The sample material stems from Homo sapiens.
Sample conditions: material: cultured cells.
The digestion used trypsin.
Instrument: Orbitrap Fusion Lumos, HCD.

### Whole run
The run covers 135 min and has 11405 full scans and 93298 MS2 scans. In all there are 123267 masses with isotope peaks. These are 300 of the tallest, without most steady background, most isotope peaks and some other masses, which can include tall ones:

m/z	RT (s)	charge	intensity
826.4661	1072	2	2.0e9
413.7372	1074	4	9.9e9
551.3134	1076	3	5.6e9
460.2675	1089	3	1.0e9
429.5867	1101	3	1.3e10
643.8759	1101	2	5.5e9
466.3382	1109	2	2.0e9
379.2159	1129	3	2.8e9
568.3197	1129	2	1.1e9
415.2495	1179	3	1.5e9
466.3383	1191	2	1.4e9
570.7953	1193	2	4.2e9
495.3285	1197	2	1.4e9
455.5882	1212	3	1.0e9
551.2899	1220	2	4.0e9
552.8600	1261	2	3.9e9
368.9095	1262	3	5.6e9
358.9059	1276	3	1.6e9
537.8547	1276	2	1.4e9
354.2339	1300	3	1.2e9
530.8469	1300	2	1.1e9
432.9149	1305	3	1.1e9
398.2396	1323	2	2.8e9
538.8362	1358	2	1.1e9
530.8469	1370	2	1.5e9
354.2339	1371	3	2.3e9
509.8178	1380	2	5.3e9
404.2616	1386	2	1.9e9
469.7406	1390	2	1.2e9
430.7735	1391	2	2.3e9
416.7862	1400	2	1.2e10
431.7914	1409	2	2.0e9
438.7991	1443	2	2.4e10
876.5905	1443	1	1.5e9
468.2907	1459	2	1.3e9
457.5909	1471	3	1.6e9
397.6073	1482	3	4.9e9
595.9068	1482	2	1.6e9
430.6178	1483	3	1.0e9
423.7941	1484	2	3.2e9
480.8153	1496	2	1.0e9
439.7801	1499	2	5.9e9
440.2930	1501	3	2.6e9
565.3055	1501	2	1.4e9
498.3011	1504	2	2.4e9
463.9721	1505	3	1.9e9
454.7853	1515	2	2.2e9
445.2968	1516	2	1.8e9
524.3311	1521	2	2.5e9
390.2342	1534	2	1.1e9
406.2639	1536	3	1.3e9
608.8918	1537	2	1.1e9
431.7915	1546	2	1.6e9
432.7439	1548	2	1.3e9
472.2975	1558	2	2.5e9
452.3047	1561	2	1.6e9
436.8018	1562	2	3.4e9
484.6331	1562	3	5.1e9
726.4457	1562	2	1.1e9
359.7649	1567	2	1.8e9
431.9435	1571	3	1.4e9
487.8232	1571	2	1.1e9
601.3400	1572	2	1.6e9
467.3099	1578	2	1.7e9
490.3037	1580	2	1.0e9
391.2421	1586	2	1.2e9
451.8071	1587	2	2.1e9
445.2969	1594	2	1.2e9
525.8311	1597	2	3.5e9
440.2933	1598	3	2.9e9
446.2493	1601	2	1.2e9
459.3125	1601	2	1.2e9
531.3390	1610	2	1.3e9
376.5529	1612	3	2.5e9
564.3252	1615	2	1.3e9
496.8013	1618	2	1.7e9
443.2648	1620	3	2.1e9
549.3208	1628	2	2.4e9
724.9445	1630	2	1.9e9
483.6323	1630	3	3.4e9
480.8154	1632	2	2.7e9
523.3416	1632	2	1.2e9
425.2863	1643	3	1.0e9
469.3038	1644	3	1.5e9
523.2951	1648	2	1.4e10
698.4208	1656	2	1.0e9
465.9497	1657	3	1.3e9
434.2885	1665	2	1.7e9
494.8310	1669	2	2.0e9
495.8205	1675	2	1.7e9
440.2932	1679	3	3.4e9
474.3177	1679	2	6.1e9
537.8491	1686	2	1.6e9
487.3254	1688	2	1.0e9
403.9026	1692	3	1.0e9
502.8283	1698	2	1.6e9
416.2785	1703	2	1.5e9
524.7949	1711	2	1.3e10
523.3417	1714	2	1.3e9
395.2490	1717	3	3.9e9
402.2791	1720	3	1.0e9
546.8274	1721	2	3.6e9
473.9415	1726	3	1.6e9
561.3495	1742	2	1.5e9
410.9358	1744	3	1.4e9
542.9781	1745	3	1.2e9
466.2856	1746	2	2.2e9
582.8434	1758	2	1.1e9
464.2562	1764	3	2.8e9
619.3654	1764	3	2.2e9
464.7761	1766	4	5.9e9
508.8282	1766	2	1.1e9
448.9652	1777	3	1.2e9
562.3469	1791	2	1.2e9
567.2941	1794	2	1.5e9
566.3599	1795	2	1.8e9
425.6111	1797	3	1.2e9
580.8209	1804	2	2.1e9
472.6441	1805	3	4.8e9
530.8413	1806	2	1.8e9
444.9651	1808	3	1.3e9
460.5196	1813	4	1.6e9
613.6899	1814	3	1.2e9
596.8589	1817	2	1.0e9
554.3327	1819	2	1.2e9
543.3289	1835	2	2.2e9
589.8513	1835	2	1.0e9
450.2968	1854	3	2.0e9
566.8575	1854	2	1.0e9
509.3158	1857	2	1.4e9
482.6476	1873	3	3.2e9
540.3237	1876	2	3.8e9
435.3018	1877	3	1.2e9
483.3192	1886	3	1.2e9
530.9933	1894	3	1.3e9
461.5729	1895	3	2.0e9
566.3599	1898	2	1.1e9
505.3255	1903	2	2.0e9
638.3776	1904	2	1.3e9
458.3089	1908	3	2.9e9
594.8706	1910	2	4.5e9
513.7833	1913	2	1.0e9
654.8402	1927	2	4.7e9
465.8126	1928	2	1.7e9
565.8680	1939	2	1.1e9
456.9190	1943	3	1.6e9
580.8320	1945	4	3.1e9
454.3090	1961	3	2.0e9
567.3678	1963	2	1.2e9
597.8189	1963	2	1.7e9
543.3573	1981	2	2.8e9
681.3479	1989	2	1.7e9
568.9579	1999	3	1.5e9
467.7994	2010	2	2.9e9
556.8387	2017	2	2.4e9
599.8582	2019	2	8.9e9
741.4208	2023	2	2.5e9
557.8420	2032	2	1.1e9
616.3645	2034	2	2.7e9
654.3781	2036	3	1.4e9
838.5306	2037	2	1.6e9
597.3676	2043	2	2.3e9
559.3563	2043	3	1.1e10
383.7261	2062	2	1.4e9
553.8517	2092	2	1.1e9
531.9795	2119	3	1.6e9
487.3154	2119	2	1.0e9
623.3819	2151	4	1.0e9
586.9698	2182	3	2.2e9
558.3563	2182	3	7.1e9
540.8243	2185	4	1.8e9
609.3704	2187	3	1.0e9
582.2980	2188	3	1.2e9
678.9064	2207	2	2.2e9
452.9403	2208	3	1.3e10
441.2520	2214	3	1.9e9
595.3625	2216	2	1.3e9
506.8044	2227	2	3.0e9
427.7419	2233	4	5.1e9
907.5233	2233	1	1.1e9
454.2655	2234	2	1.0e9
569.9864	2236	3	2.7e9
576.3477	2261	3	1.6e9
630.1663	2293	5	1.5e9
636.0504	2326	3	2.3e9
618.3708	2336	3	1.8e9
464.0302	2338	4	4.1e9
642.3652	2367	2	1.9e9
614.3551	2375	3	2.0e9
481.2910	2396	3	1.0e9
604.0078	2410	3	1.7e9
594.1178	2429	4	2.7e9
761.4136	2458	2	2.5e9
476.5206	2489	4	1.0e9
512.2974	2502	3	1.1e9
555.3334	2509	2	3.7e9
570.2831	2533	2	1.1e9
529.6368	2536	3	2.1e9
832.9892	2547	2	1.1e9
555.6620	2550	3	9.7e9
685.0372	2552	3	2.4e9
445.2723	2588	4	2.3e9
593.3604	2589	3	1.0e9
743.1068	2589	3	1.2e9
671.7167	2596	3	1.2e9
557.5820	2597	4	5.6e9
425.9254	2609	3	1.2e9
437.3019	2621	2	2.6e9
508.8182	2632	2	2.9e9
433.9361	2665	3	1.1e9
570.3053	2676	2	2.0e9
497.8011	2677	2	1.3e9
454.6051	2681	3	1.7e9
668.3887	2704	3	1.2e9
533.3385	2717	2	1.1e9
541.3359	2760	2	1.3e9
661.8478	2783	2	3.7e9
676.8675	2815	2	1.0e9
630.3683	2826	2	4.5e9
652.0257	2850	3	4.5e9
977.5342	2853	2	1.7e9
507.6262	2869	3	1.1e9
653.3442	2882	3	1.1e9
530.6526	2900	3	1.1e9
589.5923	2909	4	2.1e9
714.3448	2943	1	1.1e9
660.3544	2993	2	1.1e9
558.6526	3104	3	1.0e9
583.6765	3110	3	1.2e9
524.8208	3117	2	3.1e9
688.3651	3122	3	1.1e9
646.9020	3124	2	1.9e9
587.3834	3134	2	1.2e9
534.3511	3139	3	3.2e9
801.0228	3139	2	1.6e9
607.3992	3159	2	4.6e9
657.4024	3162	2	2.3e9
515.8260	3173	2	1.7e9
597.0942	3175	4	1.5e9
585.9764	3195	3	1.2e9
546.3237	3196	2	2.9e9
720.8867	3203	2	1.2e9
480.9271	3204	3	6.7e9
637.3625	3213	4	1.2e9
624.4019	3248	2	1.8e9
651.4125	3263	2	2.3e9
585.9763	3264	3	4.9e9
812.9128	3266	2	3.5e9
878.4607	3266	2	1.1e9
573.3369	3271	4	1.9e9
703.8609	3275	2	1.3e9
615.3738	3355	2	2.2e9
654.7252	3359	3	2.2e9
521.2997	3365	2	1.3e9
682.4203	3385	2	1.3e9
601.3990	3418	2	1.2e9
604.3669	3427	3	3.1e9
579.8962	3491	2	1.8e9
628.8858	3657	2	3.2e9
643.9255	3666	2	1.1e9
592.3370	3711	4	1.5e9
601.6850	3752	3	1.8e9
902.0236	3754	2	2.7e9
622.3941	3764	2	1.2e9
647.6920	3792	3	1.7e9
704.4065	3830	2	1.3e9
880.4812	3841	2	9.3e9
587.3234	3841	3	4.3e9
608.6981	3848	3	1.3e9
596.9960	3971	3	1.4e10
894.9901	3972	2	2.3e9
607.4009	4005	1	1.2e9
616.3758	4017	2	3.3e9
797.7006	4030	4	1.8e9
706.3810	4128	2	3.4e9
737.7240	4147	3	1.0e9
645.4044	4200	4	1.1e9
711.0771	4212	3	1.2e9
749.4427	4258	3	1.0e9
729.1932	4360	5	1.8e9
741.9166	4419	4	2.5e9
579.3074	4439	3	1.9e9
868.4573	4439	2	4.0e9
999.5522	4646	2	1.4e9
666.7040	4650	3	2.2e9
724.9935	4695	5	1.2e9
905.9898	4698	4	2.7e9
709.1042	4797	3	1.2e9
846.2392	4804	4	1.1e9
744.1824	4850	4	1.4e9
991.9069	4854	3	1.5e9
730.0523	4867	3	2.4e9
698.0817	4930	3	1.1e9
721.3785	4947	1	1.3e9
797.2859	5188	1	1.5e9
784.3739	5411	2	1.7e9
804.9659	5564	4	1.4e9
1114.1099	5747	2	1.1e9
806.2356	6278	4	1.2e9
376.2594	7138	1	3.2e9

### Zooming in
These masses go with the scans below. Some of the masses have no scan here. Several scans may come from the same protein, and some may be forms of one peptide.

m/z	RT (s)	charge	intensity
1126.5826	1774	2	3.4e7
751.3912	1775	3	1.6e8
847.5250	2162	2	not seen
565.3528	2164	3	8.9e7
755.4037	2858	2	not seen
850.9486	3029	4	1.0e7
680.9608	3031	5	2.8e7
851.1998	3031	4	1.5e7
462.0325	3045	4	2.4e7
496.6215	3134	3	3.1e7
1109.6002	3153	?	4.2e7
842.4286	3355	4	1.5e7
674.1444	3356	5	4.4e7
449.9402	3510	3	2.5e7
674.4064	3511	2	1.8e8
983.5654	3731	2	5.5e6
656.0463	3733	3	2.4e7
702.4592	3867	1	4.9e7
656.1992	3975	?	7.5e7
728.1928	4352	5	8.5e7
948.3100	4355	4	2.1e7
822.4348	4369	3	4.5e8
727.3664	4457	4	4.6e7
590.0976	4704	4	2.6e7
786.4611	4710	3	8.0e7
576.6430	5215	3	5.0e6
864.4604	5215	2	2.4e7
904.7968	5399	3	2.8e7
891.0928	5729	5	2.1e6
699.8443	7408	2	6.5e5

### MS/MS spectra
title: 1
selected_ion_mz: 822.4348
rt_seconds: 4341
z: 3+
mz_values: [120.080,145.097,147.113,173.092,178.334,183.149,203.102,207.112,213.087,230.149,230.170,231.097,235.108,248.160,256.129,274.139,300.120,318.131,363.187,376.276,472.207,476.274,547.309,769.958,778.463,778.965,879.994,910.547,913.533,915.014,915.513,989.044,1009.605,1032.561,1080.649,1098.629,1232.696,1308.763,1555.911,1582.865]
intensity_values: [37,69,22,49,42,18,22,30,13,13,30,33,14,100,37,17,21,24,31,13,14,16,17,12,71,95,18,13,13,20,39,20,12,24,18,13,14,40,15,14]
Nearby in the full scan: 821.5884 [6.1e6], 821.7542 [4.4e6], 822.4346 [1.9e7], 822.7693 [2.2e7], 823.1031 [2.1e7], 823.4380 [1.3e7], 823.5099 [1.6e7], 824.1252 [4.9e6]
Matched peaks: no ion series assigned
Best hit: unassigned

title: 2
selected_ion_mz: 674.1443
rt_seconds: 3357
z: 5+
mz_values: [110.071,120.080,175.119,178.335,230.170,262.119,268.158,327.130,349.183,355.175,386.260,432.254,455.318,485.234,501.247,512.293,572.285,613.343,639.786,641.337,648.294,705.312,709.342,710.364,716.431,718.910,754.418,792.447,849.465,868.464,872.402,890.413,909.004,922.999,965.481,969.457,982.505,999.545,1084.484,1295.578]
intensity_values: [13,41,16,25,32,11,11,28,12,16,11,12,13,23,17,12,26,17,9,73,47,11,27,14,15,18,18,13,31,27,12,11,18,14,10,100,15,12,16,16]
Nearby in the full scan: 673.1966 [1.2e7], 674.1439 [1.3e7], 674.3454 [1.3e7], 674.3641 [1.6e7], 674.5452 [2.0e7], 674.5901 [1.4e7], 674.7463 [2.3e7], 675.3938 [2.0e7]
Matched peaks: y1 (175.119) | y3 (501.247) | y4 (572.285) | y5 (709.342) | y5++ (355.175) | y6 (872.402) | y7 (969.457) | y7++ (485.234) | y8 (1084.484) | y10 (1295.578) | y10++ (648.294) | y11++ (705.312) | b4 (512.293) | b5 (641.337) | b6 (754.418) | b7 (868.464) | b8 (982.505) | b10++ (718.910) | b11++ (792.447) | b12++ (849.465) | b13++ (922.999) | y10-NH3++ (639.786) | b8-NH3 (965.481) | a5 (613.343) | FN internal (262.119) | PND internal (327.130) | PK[TMT6plex] internal (455.318) | NPK[TMT6plex]F internal (716.431) | imm H (110.071) | imm F (120.080) | tag ion (230.170)
Best hit: IRQNEINNPK[TMT6plex]FNFLNPNDPYHAYYR
Confidence: very high

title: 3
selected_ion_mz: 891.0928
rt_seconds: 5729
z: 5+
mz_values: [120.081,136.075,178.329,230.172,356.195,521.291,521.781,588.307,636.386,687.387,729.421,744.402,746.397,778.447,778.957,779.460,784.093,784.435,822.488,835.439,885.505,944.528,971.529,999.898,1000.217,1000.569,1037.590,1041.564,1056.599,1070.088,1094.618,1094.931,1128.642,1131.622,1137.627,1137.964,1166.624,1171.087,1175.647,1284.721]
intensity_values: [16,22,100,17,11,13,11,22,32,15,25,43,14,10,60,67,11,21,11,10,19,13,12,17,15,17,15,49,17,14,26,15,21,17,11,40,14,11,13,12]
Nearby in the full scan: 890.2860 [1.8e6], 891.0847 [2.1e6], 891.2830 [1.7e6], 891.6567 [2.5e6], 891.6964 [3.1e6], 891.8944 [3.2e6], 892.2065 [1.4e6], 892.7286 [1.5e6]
Matched peaks: y5 (588.307) | y6 (687.387) | y7 (744.402) | y9 (944.528) | y10 (1041.564) | y10++ (521.291) | y15++ (784.435) | b7++ (636.386) | b8++ (729.421) | b9++ (778.957) | y3-NH3 (356.195) | b16-NH3++ (1070.088) | imm Y (136.075) | tag ion (230.172) | b9++ iso1 (779.460)
Best hit: [TMT6plex]-LIEVDK[TMT6plex]DWVPDAAGTSLYVRPVLIGNEPSLGVSQPTR as its M+1 isotope
Confidence: high

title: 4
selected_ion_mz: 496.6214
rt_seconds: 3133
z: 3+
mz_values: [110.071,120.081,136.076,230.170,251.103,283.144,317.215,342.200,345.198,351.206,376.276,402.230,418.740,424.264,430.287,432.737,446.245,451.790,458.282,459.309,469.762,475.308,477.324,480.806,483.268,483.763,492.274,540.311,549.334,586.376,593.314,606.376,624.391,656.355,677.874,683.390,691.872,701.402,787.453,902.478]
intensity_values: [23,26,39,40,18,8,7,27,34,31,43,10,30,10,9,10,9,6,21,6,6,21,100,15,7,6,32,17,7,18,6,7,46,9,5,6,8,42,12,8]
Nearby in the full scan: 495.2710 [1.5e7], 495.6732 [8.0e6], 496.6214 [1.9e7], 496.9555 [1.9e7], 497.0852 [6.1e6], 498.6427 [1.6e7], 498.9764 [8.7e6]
Matched peaks: y1 (376.276) | y2 (477.324) | y3 (624.391) | y4 (787.453) | y5 (902.478) | y7+++ (458.282) | b3 (586.376) | b4 (701.402) | b4++ (351.206) | b5++ (432.737) | y2-H2O (459.309) | y3-H2O (606.376) | b4-H2O (683.390) | b4-H2O++ (342.200) | imm F (120.081) | imm Y (136.076) | tag ion (230.170)
Best hit: DLK[TMT6plex]DYFTK[TMT6plex]
Confidence: very high

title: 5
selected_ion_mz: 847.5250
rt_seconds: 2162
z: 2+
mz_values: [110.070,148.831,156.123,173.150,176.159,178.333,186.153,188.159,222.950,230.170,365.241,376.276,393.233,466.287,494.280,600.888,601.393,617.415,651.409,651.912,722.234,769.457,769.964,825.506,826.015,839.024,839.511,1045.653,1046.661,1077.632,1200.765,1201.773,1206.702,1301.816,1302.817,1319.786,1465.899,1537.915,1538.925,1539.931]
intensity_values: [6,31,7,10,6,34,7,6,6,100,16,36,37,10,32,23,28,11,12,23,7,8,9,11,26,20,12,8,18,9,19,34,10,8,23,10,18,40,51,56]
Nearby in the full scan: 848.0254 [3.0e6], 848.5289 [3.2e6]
Matched peaks: y1 (376.276) | y3 (617.415) | y6 (1200.765) | y6++ (600.888) | y7 (1301.816) | y7++ (651.409) | b1 (393.233) | b2 (494.280) | b5 (1077.632) | a1 (365.241) | a2 (466.287) | PK[TMT6plex]EQL internal (825.506) | tag ion (230.170) | y6++ iso1 (601.393)
Best hit: [TMT6plex]-YTPK[TMT6plex]EQLK[TMT6plex]
Confidence: high

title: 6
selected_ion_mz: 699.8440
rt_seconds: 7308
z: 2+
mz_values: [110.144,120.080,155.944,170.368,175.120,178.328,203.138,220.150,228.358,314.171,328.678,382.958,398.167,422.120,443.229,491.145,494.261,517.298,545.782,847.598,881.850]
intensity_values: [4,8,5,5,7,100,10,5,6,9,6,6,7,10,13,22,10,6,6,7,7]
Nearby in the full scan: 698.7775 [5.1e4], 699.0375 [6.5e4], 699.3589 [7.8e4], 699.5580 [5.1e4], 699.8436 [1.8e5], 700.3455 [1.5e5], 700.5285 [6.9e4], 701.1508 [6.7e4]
Matched peaks: no ion series assigned
Best hit: none found

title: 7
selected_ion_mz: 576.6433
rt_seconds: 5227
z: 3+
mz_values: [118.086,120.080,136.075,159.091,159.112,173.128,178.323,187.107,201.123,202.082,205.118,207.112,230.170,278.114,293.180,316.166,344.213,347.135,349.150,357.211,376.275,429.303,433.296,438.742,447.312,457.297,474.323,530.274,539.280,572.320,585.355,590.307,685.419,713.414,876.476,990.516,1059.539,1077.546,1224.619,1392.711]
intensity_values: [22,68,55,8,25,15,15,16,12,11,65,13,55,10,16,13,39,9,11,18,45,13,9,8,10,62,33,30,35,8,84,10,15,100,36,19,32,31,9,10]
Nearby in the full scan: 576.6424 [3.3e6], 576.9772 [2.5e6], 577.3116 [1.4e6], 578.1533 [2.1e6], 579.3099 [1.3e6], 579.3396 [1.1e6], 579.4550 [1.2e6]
Matched peaks: y1 (118.086) | y2 (205.118) | b1 (344.213) | b2 (457.297) | b3 (585.355) | b4 (713.414) | b5 (876.476) | b6 (990.516) | b7 (1077.546) | b8 (1224.619) | y2-H2O (187.107) | b7-H2O (1059.539) | b10-H2O (1392.711) | a2 (429.303) | a4 (685.419) | SL-CO internal (173.128) | SL internal (201.123) | NS internal (202.082) | YN internal (278.114) | NSF internal (349.150) | imm F (120.080) | imm Y (136.075) | tag ion (230.170)
Best hit: [TMT6plex]-NIQQYNSFVSLSV
Confidence: very high

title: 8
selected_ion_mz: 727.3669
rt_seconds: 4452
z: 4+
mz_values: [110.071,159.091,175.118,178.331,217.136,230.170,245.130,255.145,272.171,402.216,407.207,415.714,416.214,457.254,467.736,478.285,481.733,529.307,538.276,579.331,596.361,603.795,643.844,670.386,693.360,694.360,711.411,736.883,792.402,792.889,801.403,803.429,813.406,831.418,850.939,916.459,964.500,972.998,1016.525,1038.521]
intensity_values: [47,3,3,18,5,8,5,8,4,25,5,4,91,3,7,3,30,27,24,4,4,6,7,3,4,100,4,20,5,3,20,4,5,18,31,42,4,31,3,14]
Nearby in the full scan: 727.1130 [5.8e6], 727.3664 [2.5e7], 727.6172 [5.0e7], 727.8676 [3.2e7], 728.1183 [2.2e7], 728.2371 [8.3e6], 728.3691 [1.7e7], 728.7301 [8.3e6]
Matched peaks: y1 (175.118) | y2 (272.171) | y4 (457.254) | y7++ (529.307) | y9++ (643.844) | y10++ (736.883) | y11++ (801.403) | y12++ (850.939) | y13++ (916.459) | y14++ (972.998) | y15++ (1038.521) | b2 (478.285) | b3 (579.331) | b4 (694.360) | b5 (831.418) | b5++ (416.214) | b6++ (481.733) | b7++ (538.276) | b8++ (603.795) | y2-NH3 (255.145) | y11-H2O++ (792.402) | y11-NH3++ (792.889) | b5-H2O (813.406) | b5-H2O++ (407.207) | a5 (803.429) | ML-CO internal (217.136) | ML internal (245.130) | imm H (110.071) | imm W (159.091) | tag ion (230.170)
Best hit: [TMT6plex]-TFTDHMLMVEWNDK[TMT6plex]GWGQPR
Confidence: very high

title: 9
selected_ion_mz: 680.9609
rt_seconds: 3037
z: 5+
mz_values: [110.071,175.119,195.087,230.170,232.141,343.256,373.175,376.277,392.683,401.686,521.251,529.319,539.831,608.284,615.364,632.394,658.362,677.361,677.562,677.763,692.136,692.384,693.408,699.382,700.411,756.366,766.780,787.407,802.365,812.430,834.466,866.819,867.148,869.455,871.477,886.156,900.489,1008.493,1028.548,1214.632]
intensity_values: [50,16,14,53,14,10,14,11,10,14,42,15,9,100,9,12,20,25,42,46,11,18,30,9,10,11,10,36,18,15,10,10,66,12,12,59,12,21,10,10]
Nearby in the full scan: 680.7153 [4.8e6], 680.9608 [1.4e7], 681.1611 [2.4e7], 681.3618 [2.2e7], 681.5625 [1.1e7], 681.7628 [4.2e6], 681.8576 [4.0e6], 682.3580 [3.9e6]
Matched peaks: y1 (175.119) | y5 (521.251) | y6 (608.284) | y7++ (373.175) | y8 (802.365) | y8++ (401.686) | y16++ (1008.493) | b1 (343.256) | b3 (529.319) | b4 (658.362) | b5 (787.407) | b6 (900.489) | b7 (1028.548) | b8++ (693.408) | b14+++ (766.780) | b16+++ (867.148) | b17+++ (886.156) | y8-H2O++ (392.683) | parent-H2O^5 (677.361) | parent-NH3^5 (677.562) | GH internal (195.087) | imm H (110.071) | tag ion (230.170) | parent-NH3^5 iso1 (677.763)
Best hit: [TMT6plex]-IGEEEIQK[TMT6plex]PEEK[TMT6plex]VTWDGHSGSMAR
Confidence: very high

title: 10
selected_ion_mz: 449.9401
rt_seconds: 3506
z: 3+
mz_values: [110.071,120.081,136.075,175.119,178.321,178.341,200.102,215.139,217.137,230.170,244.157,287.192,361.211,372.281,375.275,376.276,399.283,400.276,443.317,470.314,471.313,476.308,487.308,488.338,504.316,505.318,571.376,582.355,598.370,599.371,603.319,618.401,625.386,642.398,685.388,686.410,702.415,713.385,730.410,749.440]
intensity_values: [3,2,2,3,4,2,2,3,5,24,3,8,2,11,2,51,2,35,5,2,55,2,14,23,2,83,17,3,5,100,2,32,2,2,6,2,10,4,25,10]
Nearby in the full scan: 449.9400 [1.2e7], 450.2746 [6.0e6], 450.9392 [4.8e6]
Matched peaks: y1 (376.276) | y2 (505.318) | y3 (618.401) | y4 (749.440) | b1 (287.192) | b2 (400.276) | b3 (471.313) | b4 (599.371) | b5 (730.410) | y2-H2O (487.308) | y2-H2O++ (244.157) | b5-NH3 (713.385) | a2 (372.281) | a3 (443.317) | a4 (571.376) | a5 (702.415) | AQ internal (200.102) | tag ion (230.170)
Best hit: [TMT6plex]-GIAQMLEK[TMT6plex]
Confidence: very high

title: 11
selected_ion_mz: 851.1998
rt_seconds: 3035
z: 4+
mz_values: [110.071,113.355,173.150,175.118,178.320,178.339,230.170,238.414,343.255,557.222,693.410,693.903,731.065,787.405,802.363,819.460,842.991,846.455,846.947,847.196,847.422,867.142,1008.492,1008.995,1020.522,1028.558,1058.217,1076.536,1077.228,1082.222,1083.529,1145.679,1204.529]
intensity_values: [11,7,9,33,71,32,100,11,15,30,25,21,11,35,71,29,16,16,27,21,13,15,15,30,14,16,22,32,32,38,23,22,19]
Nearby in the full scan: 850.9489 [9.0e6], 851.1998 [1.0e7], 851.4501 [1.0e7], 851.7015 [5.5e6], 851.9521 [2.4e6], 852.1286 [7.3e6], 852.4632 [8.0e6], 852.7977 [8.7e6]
Matched peaks: y1 (175.118) | y8 (802.363) | y11 (1204.529) | y16++ (1008.492) | b1 (343.255) | b5 (787.405) | b7 (1028.558) | b8++ (693.410) | b16+++ (867.142) | parent-H2O++++ (846.455) | imm H (110.071) | tag ion (230.170) | y16++ iso1 (1008.995)
Best hit: [TMT6plex]-IGEEEIQK[TMT6plex]PEEK[TMT6plex]VTWDGHSGSMAR as its M+1 isotope
Confidence: high

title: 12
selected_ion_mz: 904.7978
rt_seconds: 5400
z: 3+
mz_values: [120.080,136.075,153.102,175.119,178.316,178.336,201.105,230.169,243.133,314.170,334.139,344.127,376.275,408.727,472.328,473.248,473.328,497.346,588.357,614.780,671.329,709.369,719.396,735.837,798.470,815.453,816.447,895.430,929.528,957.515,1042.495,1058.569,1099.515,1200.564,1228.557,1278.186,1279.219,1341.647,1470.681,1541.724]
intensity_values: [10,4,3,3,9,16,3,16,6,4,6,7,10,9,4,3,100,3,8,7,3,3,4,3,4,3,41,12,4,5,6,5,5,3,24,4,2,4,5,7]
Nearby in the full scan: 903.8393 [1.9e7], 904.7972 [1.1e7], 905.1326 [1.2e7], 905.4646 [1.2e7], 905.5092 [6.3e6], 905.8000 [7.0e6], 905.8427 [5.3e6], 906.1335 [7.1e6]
Matched peaks: y1 (376.275) | y2 (473.328) | y3 (588.357) | y4 (719.396) | y5 (816.447) | y5++ (408.727) | y6 (929.528) | y7 (1058.569) | b5 (709.369) | b7 (895.430) | b8 (1042.495) | b9 (1099.515) | b10 (1228.557) | b10++ (614.780) | b11 (1341.647) | b11++ (671.329) | b12 (1470.681) | b12++ (735.837) | b13 (1541.724) | a10 (1200.564) | EI internal (243.133) | IEA internal (314.170) | FGE internal (334.139) | PMD internal (344.127) | imm F (120.080) | imm Y (136.075) | tag ion (230.169)
Best hit: IREYFGEFGEIEAIELPMDPK[TMT6plex]
Confidence: very high

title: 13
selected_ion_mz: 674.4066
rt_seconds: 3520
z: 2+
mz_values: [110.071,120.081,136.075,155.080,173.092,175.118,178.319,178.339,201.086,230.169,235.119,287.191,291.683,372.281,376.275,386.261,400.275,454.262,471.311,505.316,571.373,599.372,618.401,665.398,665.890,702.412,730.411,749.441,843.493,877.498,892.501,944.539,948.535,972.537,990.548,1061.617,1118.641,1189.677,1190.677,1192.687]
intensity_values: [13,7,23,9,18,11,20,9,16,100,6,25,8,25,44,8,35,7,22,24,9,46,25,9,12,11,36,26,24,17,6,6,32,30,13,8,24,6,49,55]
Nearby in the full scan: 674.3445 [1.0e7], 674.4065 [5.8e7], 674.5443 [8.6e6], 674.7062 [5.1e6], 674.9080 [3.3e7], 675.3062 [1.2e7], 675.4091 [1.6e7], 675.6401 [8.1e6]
Same neutral mass as scan 10, in a different charge state and at about the same time. Recurring here: that scan's b2, b3, b4, b5, y1, y2, y3 and y4.
Matched peaks: y1 (376.275) | y2 (505.316) | y3 (618.401) | y4 (749.441) | y5 (877.498) | y6 (948.535) | y7 (1061.617) | b1 (287.191) | b2 (400.275) | b3 (471.311) | b4 (599.372) | b5 (730.411) | b6 (843.493) | b7 (972.537) | a2 (372.281) | a4 (571.373) | a5 (702.412) | a7 (944.539) | parent-H2O++ (665.398) | parent-NH3++ (665.890) | tag ion (230.169)
Best hit: [TMT6plex]-GIAQMLEK[TMT6plex]
Confidence: very high

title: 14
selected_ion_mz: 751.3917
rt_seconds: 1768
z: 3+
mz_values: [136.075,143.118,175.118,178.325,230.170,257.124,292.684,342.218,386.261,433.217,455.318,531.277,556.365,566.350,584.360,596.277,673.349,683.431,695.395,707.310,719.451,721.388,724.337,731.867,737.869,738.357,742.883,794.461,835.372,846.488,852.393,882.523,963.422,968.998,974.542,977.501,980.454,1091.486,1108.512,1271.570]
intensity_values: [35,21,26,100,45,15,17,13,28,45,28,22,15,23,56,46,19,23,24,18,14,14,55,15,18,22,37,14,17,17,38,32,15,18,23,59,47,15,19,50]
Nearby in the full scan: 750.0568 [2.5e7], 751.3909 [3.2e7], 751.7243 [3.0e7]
Matched peaks: y1 (175.118) | y5 (433.217) | y6 (596.277) | y7 (724.337) | y8 (852.393) | y9 (980.454) | y10 (1108.512) | y11 (1271.570) | y15++ (977.501) | b6 (882.523) | y7-NH3 (707.310) | y8-NH3 (835.372) | y9-NH3 (963.422) | y10-NH3 (1091.486) | a2 (143.118) | QQ internal (257.124) | PK[TMT6plex] internal (455.318) | PK[TMT6plex]E-H2O internal (566.350) | PK[TMT6plex]E internal (584.360) | PK[TMT6plex]EV internal (683.431) | PK[TMT6plex]EVY internal (846.488) | imm Y (136.075) | tag ion (230.170)
Best hit: VAQPK[TMT6plex]EVYQQQQYGSGGR
Confidence: very high

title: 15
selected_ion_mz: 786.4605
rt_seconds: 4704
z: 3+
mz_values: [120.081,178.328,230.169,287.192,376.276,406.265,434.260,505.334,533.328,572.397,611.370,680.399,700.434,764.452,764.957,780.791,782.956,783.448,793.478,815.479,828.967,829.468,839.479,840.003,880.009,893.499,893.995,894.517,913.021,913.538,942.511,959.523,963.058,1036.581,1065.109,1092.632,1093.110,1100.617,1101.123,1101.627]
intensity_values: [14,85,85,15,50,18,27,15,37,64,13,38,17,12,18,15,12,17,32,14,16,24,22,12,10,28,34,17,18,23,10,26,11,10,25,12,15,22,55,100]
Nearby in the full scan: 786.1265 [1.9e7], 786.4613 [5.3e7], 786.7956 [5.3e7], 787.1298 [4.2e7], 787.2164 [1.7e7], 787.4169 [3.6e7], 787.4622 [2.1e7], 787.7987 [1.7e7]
Matched peaks: y1 (376.276) | y3 (572.397) | y6 (959.523) | y9++ (782.956) | y10++ (839.479) | y11++ (913.021) | b1 (287.192) | b2 (434.260) | b3 (533.328) | b4 (680.399) | b5 (793.478) | b6 (894.517) | b9++ (764.452) | b10++ (828.967) | b11++ (893.499) | y6-NH3 (942.511) | a2 (406.265) | a3 (505.334) | parent-NH3+++ (780.791) | imm F (120.081) | tag ion (230.169) | b9++ iso1 (764.957) | b10++ iso1 (829.468) | b11++ iso1 (893.995)
Best hit: [TMT6plex]-GFVFITFK[TMT6plex]EEEPVK[TMT6plex]
Confidence: very high

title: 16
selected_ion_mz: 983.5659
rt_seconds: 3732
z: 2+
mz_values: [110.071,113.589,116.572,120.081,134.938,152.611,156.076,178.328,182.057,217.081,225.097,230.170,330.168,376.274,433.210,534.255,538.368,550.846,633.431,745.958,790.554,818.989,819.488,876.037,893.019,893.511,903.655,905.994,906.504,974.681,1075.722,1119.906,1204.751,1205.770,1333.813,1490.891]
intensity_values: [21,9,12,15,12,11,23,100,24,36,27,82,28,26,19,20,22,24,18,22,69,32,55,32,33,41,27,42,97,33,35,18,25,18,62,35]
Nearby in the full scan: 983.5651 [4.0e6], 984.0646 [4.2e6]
Matched peaks: y1 (376.274) | y3 (790.554) | y4 (903.655) | y5 (974.681) | y6 (1075.722) | y7 (1204.751) | y8 (1333.813) | y11++ (818.989) | b2 (217.081) | b3 (330.168) | b5 (534.255) | DIFG internal (433.210) | imm F (120.081) | tag ion (230.170) | y11++ iso1 (819.488)
Best hit: TDIFGVEETAIGK[TMT6plex]K[TMT6plex]
Confidence: very high

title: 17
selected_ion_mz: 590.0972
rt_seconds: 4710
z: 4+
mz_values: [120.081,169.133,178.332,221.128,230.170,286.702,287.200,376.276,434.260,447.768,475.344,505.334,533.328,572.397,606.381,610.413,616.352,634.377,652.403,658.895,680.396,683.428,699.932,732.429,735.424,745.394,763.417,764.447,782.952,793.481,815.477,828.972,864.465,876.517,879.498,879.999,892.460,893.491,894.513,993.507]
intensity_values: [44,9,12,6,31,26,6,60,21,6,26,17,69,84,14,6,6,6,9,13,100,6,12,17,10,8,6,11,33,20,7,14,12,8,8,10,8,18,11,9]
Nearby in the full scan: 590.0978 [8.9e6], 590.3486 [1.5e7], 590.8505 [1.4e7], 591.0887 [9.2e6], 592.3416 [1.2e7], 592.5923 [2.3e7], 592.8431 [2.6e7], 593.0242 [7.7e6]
Same neutral mass as scan 15, at another charge and at about the same time. The peaks in common include that scan's b4, b5, b9++, b10++, b11++, y1, y3 and y9++.
Matched peaks: y1 (376.276) | y2 (475.344) | y3 (572.397) | y3++ (286.702) | y7++ (658.895) | y8++ (732.429) | y9++ (782.952) | b2 (434.260) | b3 (533.328) | b4 (680.396) | b5 (793.481) | b8++ (699.932) | b9++ (764.447) | b10++ (828.972) | b11++ (893.491) | y4-H2O (683.428) | b6-H2O (876.517) | a3 (505.334) | a4 (652.403) | TFK[TMT6plex] internal (606.381) | K[TMT6plex]EE internal (616.352) | FK[TMT6plex]E internal (634.377) | TFK[TMT6plex]E internal (735.424) | K[TMT6plex]EEE internal (745.394) | FK[TMT6plex]EE internal (763.417) | imm F (120.081) | tag ion (230.170)
Best hit: [TMT6plex]-GFVFITFK[TMT6plex]EEEPVK[TMT6plex]
Confidence: very high

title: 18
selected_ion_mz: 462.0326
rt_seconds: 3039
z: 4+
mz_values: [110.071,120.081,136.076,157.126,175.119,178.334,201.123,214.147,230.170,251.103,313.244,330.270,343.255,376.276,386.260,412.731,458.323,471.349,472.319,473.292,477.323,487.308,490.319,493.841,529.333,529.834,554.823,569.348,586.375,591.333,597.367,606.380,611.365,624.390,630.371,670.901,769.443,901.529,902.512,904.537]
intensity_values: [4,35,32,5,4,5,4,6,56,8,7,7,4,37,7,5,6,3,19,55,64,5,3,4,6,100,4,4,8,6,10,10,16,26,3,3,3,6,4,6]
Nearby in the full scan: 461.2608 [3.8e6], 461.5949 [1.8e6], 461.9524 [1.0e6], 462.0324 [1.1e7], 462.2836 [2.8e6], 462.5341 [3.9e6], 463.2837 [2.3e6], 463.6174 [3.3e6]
Compared with scan 4, this peptide measures about 357.26 Da heavier. Shared peaks include scan 4's y1, y2 and y3. Shifted by that mass, divided by the ion's charge: that scan's b4++ to 529.834 (b5++ here), b5++ to 611.365 (b6++ here).
Matched peaks: y1 (376.276) | y2 (477.323) | y3 (624.390) | y6++ (630.371) | b2 (473.292) | b3 (586.375) | b4++ (472.319) | b5++ (529.834) | b6++ (611.365) | y3-H2O (606.380) | y4-H2O (769.443) | b3-NH3 (569.348) | a1 (330.270) | LK[TMT6plex] internal (471.349) | imm F (120.081) | imm Y (136.076) | tag ion (230.170)
Best hit: K[TMT6plex]DLK[TMT6plex]DYFTK[TMT6plex]
Confidence: moderate
Alternatives: [TMT6plex]-KDLK[TMT6plex]DYFTK[TMT6plex] (very low)
The site of the modification is ambiguous.

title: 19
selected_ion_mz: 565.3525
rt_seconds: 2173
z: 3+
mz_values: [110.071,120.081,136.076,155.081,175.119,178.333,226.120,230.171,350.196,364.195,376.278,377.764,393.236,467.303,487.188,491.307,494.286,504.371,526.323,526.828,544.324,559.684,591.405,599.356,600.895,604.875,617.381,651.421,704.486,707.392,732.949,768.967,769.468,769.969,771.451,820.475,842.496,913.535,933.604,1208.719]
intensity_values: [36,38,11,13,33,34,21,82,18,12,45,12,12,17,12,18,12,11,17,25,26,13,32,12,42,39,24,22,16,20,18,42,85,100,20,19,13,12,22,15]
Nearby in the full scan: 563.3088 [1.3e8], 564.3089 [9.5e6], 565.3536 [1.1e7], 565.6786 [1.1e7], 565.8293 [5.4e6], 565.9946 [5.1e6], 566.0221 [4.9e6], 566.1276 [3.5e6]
Same neutral mass as scan 5, in a different charge state and at about the same time. Shared peaks include that scan's b1, b2, y1, y6++ and y7++.
Matched peaks: y1 (376.278) | y6++ (600.895) | y7++ (651.421) | b1 (393.236) | b2 (494.286) | parent-NH3+++ (559.684) | imm Y (136.076) | tag ion (230.171)
Best hit: [TMT6plex]-YTPK[TMT6plex]EQLK[TMT6plex]
Confidence: high

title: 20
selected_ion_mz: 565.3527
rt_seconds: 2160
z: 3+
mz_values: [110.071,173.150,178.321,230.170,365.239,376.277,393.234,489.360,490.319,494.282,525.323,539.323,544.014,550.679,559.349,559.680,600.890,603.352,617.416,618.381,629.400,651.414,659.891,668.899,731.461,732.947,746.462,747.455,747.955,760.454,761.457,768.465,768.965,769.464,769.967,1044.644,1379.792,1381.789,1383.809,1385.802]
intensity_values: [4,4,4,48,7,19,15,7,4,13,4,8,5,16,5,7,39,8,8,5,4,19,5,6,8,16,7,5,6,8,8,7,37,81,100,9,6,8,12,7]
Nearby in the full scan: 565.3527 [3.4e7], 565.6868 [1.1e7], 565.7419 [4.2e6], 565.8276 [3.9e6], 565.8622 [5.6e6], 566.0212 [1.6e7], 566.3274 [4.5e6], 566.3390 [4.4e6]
The same precursor as scan 19 and at about the same time. Shared peaks include that scan's b1, b2, y1, y6++ and y7++.
Matched peaks: y1 (376.277) | y2 (489.360) | y3 (617.416) | y4 (746.462) | y6++ (600.890) | y7++ (651.414) | b1 (393.234) | b2 (494.282) | b5++ (539.323) | b6++ (603.352) | b7++ (659.891) | a1 (365.239) | parent-H2O+++ (559.349) | parent-NH3+++ (559.680) | tag ion (230.170)
Best hit: [TMT6plex]-YTPK[TMT6plex]EQLK[TMT6plex]
Confidence: very high

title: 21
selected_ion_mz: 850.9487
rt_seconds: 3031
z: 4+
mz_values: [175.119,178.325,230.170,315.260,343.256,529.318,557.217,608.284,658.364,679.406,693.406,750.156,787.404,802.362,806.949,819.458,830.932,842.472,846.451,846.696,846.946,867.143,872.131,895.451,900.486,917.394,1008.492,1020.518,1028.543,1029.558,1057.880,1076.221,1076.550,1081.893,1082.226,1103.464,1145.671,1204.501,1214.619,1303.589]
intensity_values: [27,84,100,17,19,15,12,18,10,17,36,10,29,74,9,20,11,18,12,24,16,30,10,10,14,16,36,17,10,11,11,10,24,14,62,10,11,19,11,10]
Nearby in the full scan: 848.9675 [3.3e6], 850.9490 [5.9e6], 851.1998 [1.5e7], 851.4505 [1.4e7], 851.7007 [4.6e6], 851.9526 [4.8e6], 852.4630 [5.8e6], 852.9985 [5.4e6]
Same neutral mass as scan 9, in a different charge state and at about the same time. Recurring here: scan 9's b6, b7, b8++, b16+++, y1, y6, y8 and y16++.
Matched peaks: y1 (175.119) | y6 (608.284) | y8 (802.362) | y9 (917.394) | y10 (1103.464) | y11 (1204.501) | y12 (1303.589) | y13++ (830.932) | y14++ (895.451) | y16++ (1008.492) | y19+++ (872.131) | b1 (343.256) | b3 (529.318) | b4 (658.364) | b5 (787.404) | b6 (900.486) | b7 (1028.543) | b8++ (693.406) | b16+++ (867.143) | b23+++ (1076.221) | a1 (315.260) | parent-H2O++++ (846.451) | parent-NH3++++ (846.696) | tag ion (230.170) | parent-NH3++++ iso1 (846.946) | b23+++ iso1 (1076.550)
Best hit: [TMT6plex]-IGEEEIQK[TMT6plex]PEEK[TMT6plex]VTWDGHSGSMAR
Confidence: very high

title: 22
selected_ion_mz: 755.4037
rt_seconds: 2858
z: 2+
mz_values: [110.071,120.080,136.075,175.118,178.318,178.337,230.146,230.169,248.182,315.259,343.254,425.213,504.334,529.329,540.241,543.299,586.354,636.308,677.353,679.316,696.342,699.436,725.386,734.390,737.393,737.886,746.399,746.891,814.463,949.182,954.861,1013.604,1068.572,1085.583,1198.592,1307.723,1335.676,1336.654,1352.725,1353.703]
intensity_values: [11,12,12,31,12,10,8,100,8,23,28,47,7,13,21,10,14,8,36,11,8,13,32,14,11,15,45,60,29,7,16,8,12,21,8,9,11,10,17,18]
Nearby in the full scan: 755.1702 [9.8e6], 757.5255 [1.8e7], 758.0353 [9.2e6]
Matched peaks: y1 (175.118) | y3 (425.213) | y4 (540.241) | y5 (696.342) | b1 (343.254) | b2 (529.329) | b3 (586.354) | b4 (699.436) | b5 (814.463) | b7 (1085.583) | b7++ (543.299) | b9 (1335.676) | y5-NH3 (679.316) | b7-NH3 (1068.572) | a1 (315.259) | parent-H2O++ (746.399) | parent-NH3++ (746.891) | imm Y (136.075) | tag ion (230.169)
Best hit: [TMT6plex]-LWGIDRDSYR
Confidence: very high

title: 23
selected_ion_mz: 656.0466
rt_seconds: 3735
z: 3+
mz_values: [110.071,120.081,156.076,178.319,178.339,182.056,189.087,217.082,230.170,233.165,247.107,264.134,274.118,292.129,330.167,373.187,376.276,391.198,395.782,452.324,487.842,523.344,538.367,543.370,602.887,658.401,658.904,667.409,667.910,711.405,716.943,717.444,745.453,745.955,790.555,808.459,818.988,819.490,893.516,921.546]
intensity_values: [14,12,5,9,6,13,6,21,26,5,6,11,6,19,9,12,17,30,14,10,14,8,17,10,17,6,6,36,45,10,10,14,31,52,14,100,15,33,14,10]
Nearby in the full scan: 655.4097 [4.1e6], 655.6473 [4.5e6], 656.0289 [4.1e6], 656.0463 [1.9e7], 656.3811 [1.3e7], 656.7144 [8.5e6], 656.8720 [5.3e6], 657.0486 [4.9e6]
Same neutral mass as scan 16, at another charge and at about the same time. Shared peaks include scan 16's b2, b3, y1, y3 and y11++.
Matched peaks: y1 (376.276) | y3 (790.555) | y3++ (395.782) | y4++ (452.324) | y5++ (487.842) | y6++ (538.367) | y7++ (602.887) | y8++ (667.409) | y9++ (716.943) | y10++ (745.453) | y11++ (818.988) | b2 (217.082) | b3 (330.167) | y8-H2O++ (658.401) | a2 (189.087) | imm F (120.081) | tag ion (230.170) | y8-H2O++ iso1 (658.904) | y8++ iso1 (667.910) | y9++ iso1 (717.444) | y10++ iso1 (745.955)
Best hit: TDIFGVEETAIGK[TMT6plex]K[TMT6plex]
Confidence: very high

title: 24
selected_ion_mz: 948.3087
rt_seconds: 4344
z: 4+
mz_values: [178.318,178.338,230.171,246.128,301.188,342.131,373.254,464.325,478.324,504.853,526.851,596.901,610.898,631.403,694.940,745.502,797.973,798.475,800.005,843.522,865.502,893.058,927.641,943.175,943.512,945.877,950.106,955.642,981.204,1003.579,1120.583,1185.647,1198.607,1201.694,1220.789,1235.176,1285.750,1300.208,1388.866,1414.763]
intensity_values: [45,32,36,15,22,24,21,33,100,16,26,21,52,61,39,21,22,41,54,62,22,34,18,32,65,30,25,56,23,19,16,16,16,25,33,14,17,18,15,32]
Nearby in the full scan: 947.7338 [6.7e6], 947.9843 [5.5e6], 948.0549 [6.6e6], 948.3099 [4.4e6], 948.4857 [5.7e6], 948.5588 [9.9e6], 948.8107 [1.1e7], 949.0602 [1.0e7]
Matched peaks: y4 (631.403) | y11++ (800.005) | y12++ (843.522) | y13++ (893.058) | y20++ (1285.750) | y23+++ (945.877) | b3 (745.502) | b3++ (373.254) | b5 (955.642) | b5++ (478.324) | b6++ (526.851) | b8 (1220.789) | b8++ (610.898) | b10 (1388.866) | b10++ (694.940) | b13++ (865.502) | b15++ (1003.579) | b19++ (1201.694) | a5 (927.641) | PDE internal (342.131) | tag ion (230.171)
Best hit: [TMT6plex]-ASK[TMT6plex]PLPPAPAPDEYLVSPITGEK[TMT6plex]IPASK[TMT6plex]
Confidence: high

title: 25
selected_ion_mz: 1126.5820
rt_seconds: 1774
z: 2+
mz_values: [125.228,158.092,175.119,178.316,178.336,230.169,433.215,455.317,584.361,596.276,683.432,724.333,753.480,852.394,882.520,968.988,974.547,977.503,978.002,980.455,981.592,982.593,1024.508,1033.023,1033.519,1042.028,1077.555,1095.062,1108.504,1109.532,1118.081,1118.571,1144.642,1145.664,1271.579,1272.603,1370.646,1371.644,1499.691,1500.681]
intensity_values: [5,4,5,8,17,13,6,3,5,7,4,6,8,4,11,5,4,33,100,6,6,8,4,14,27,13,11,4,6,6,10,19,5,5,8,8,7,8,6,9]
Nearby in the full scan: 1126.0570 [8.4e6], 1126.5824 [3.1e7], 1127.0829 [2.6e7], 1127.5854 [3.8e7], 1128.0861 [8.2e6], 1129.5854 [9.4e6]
Same neutral mass as scan 14, at another charge and at about the same time. Recurring here: that scan's y5, y6, y7, y8, y9, y10, y11 and y15++.
Matched peaks: y1 (175.119) | y5 (433.215) | y6 (596.276) | y7 (724.333) | y8 (852.394) | y9 (980.455) | y10 (1108.504) | y11 (1271.579) | y12 (1370.646) | y13 (1499.691) | y15++ (977.503) | b5 (753.480) | b6 (882.520) | b7 (981.592) | b8 (1144.642) | y1-NH3 (158.092) | y15-NH3++ (968.988) | y16-NH3++ (1033.023) | parent-NH3++ (1118.081) | PK[TMT6plex]E internal (584.361) | PK[TMT6plex]EV internal (683.432) | PK[TMT6plex]EVYQ internal (974.547) | tag ion (230.169) | y16-NH3++ iso1 (1033.519) | y12 iso1 (1371.644)
Best hit: VAQPK[TMT6plex]EVYQQQQYGSGGR
Confidence: very high

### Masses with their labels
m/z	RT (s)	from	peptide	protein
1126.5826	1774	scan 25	VAQPK[TMT6plex]EVYQQQQYGSGGR	HNRNPAB (or a close relative)
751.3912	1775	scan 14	VAQPK[TMT6plex]EVYQQQQYGSGGR	HNRNPAB (or a close relative)
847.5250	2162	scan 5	[TMT6plex]-YTPK[TMT6plex]EQLK[TMT6plex]	MTHFD2 (or a close relative)
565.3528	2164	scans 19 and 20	[TMT6plex]-YTPK[TMT6plex]EQLK[TMT6plex]	MTHFD2 (or a close relative)
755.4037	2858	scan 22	[TMT6plex]-LWGIDRDSYR	PRKAR1A (or a close relative)
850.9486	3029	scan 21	[TMT6plex]-IGEEEIQK[TMT6plex]PEEK[TMT6plex]VTWDGHSGSMAR	SF3A1
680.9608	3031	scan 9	[TMT6plex]-IGEEEIQK[TMT6plex]PEEK[TMT6plex]VTWDGHSGSMAR	SF3A1
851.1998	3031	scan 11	[TMT6plex]-IGEEEIQK[TMT6plex]PEEK[TMT6plex]VTWDGHSGSMAR as its M+1 isotope	SF3A1
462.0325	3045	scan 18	K[TMT6plex]DLK[TMT6plex]DYFTK[TMT6plex] (site uncertain)	HNRNPAB (or a close relative)
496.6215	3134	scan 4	DLK[TMT6plex]DYFTK[TMT6plex]	HNRNPAB (or a close relative)
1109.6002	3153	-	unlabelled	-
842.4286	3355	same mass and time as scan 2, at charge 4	IRQNEINNPK[TMT6plex]FNFLNPNDPYHAYYR	SF3A1
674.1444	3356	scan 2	IRQNEINNPK[TMT6plex]FNFLNPNDPYHAYYR	SF3A1
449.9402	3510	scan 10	[TMT6plex]-GIAQMLEK[TMT6plex]	CSNK2B
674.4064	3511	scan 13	[TMT6plex]-GIAQMLEK[TMT6plex]	CSNK2B
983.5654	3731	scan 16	TDIFGVEETAIGK[TMT6plex]K[TMT6plex]	SF3A1
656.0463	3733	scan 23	TDIFGVEETAIGK[TMT6plex]K[TMT6plex]	SF3A1
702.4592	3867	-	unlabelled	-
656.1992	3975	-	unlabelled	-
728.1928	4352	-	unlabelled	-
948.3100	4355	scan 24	[TMT6plex]-ASK[TMT6plex]PLPPAPAPDEYLVSPITGEK[TMT6plex]IPASK[TMT6plex]	SF3A1
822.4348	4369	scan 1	unlabelled	-
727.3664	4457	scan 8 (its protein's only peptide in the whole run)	[TMT6plex]-TFTDHMLMVEWNDK[TMT6plex]GWGQPR	BCAT2 (rests on one peptide)
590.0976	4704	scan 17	[TMT6plex]-GFVFITFK[TMT6plex]EEEPVK[TMT6plex]	HNRNPAB (or a close relative)
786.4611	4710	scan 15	[TMT6plex]-GFVFITFK[TMT6plex]EEEPVK[TMT6plex]	HNRNPAB (or a close relative)
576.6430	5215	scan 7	[TMT6plex]-NIQQYNSFVSLSV	PRKAR1A
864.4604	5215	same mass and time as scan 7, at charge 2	[TMT6plex]-NIQQYNSFVSLSV	PRKAR1A
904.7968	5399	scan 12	IREYFGEFGEIEAIELPMDPK[TMT6plex]	HNRNPAB (or a close relative)
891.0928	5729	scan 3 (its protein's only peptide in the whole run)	[TMT6plex]-LIEVDK[TMT6plex]DWVPDAAGTSLYVRPVLIGNEPSLGVSQPTR as its M+1 isotope	BCAT2 (rests on one peptide)
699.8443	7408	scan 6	unlabelled	-

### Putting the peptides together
- Scans 2, 9, 11, 16, 21, 23 and 24: 4 peptides of Splicing factor 3A subunit 1 (SF3A1, Q15459). These scans cover residues 71-95, 397-424 and 474-511 of its 793 residues.
- Scans 3 and 8: 2 peptides of Branched-chain-amino-acid aminotransferase, mitochondrial (BCAT2, O15382). These scans cover residues 60-79 and 151-187 of its 392 residues.
- Scans 4, 12, 14, 15, 17, 18 and 25: 5 peptides of Isoform 3 of Heterogeneous nuclear ribonucleoprotein A/B (HNRNPAB, Q99729-3). These scans cover residues 84-92, 170-190, 196-209 and 228-245 of its 285 residues. Each could also come from a close relative.
- Scans 7 and 22: 2 peptides of cAMP-dependent protein kinase type I-alpha regulatory subunit (PRKAR1A, P10644). These scans cover residues 223-232 and 369-381 of its 381 residues. 1 of the peptides could also come from a close relative.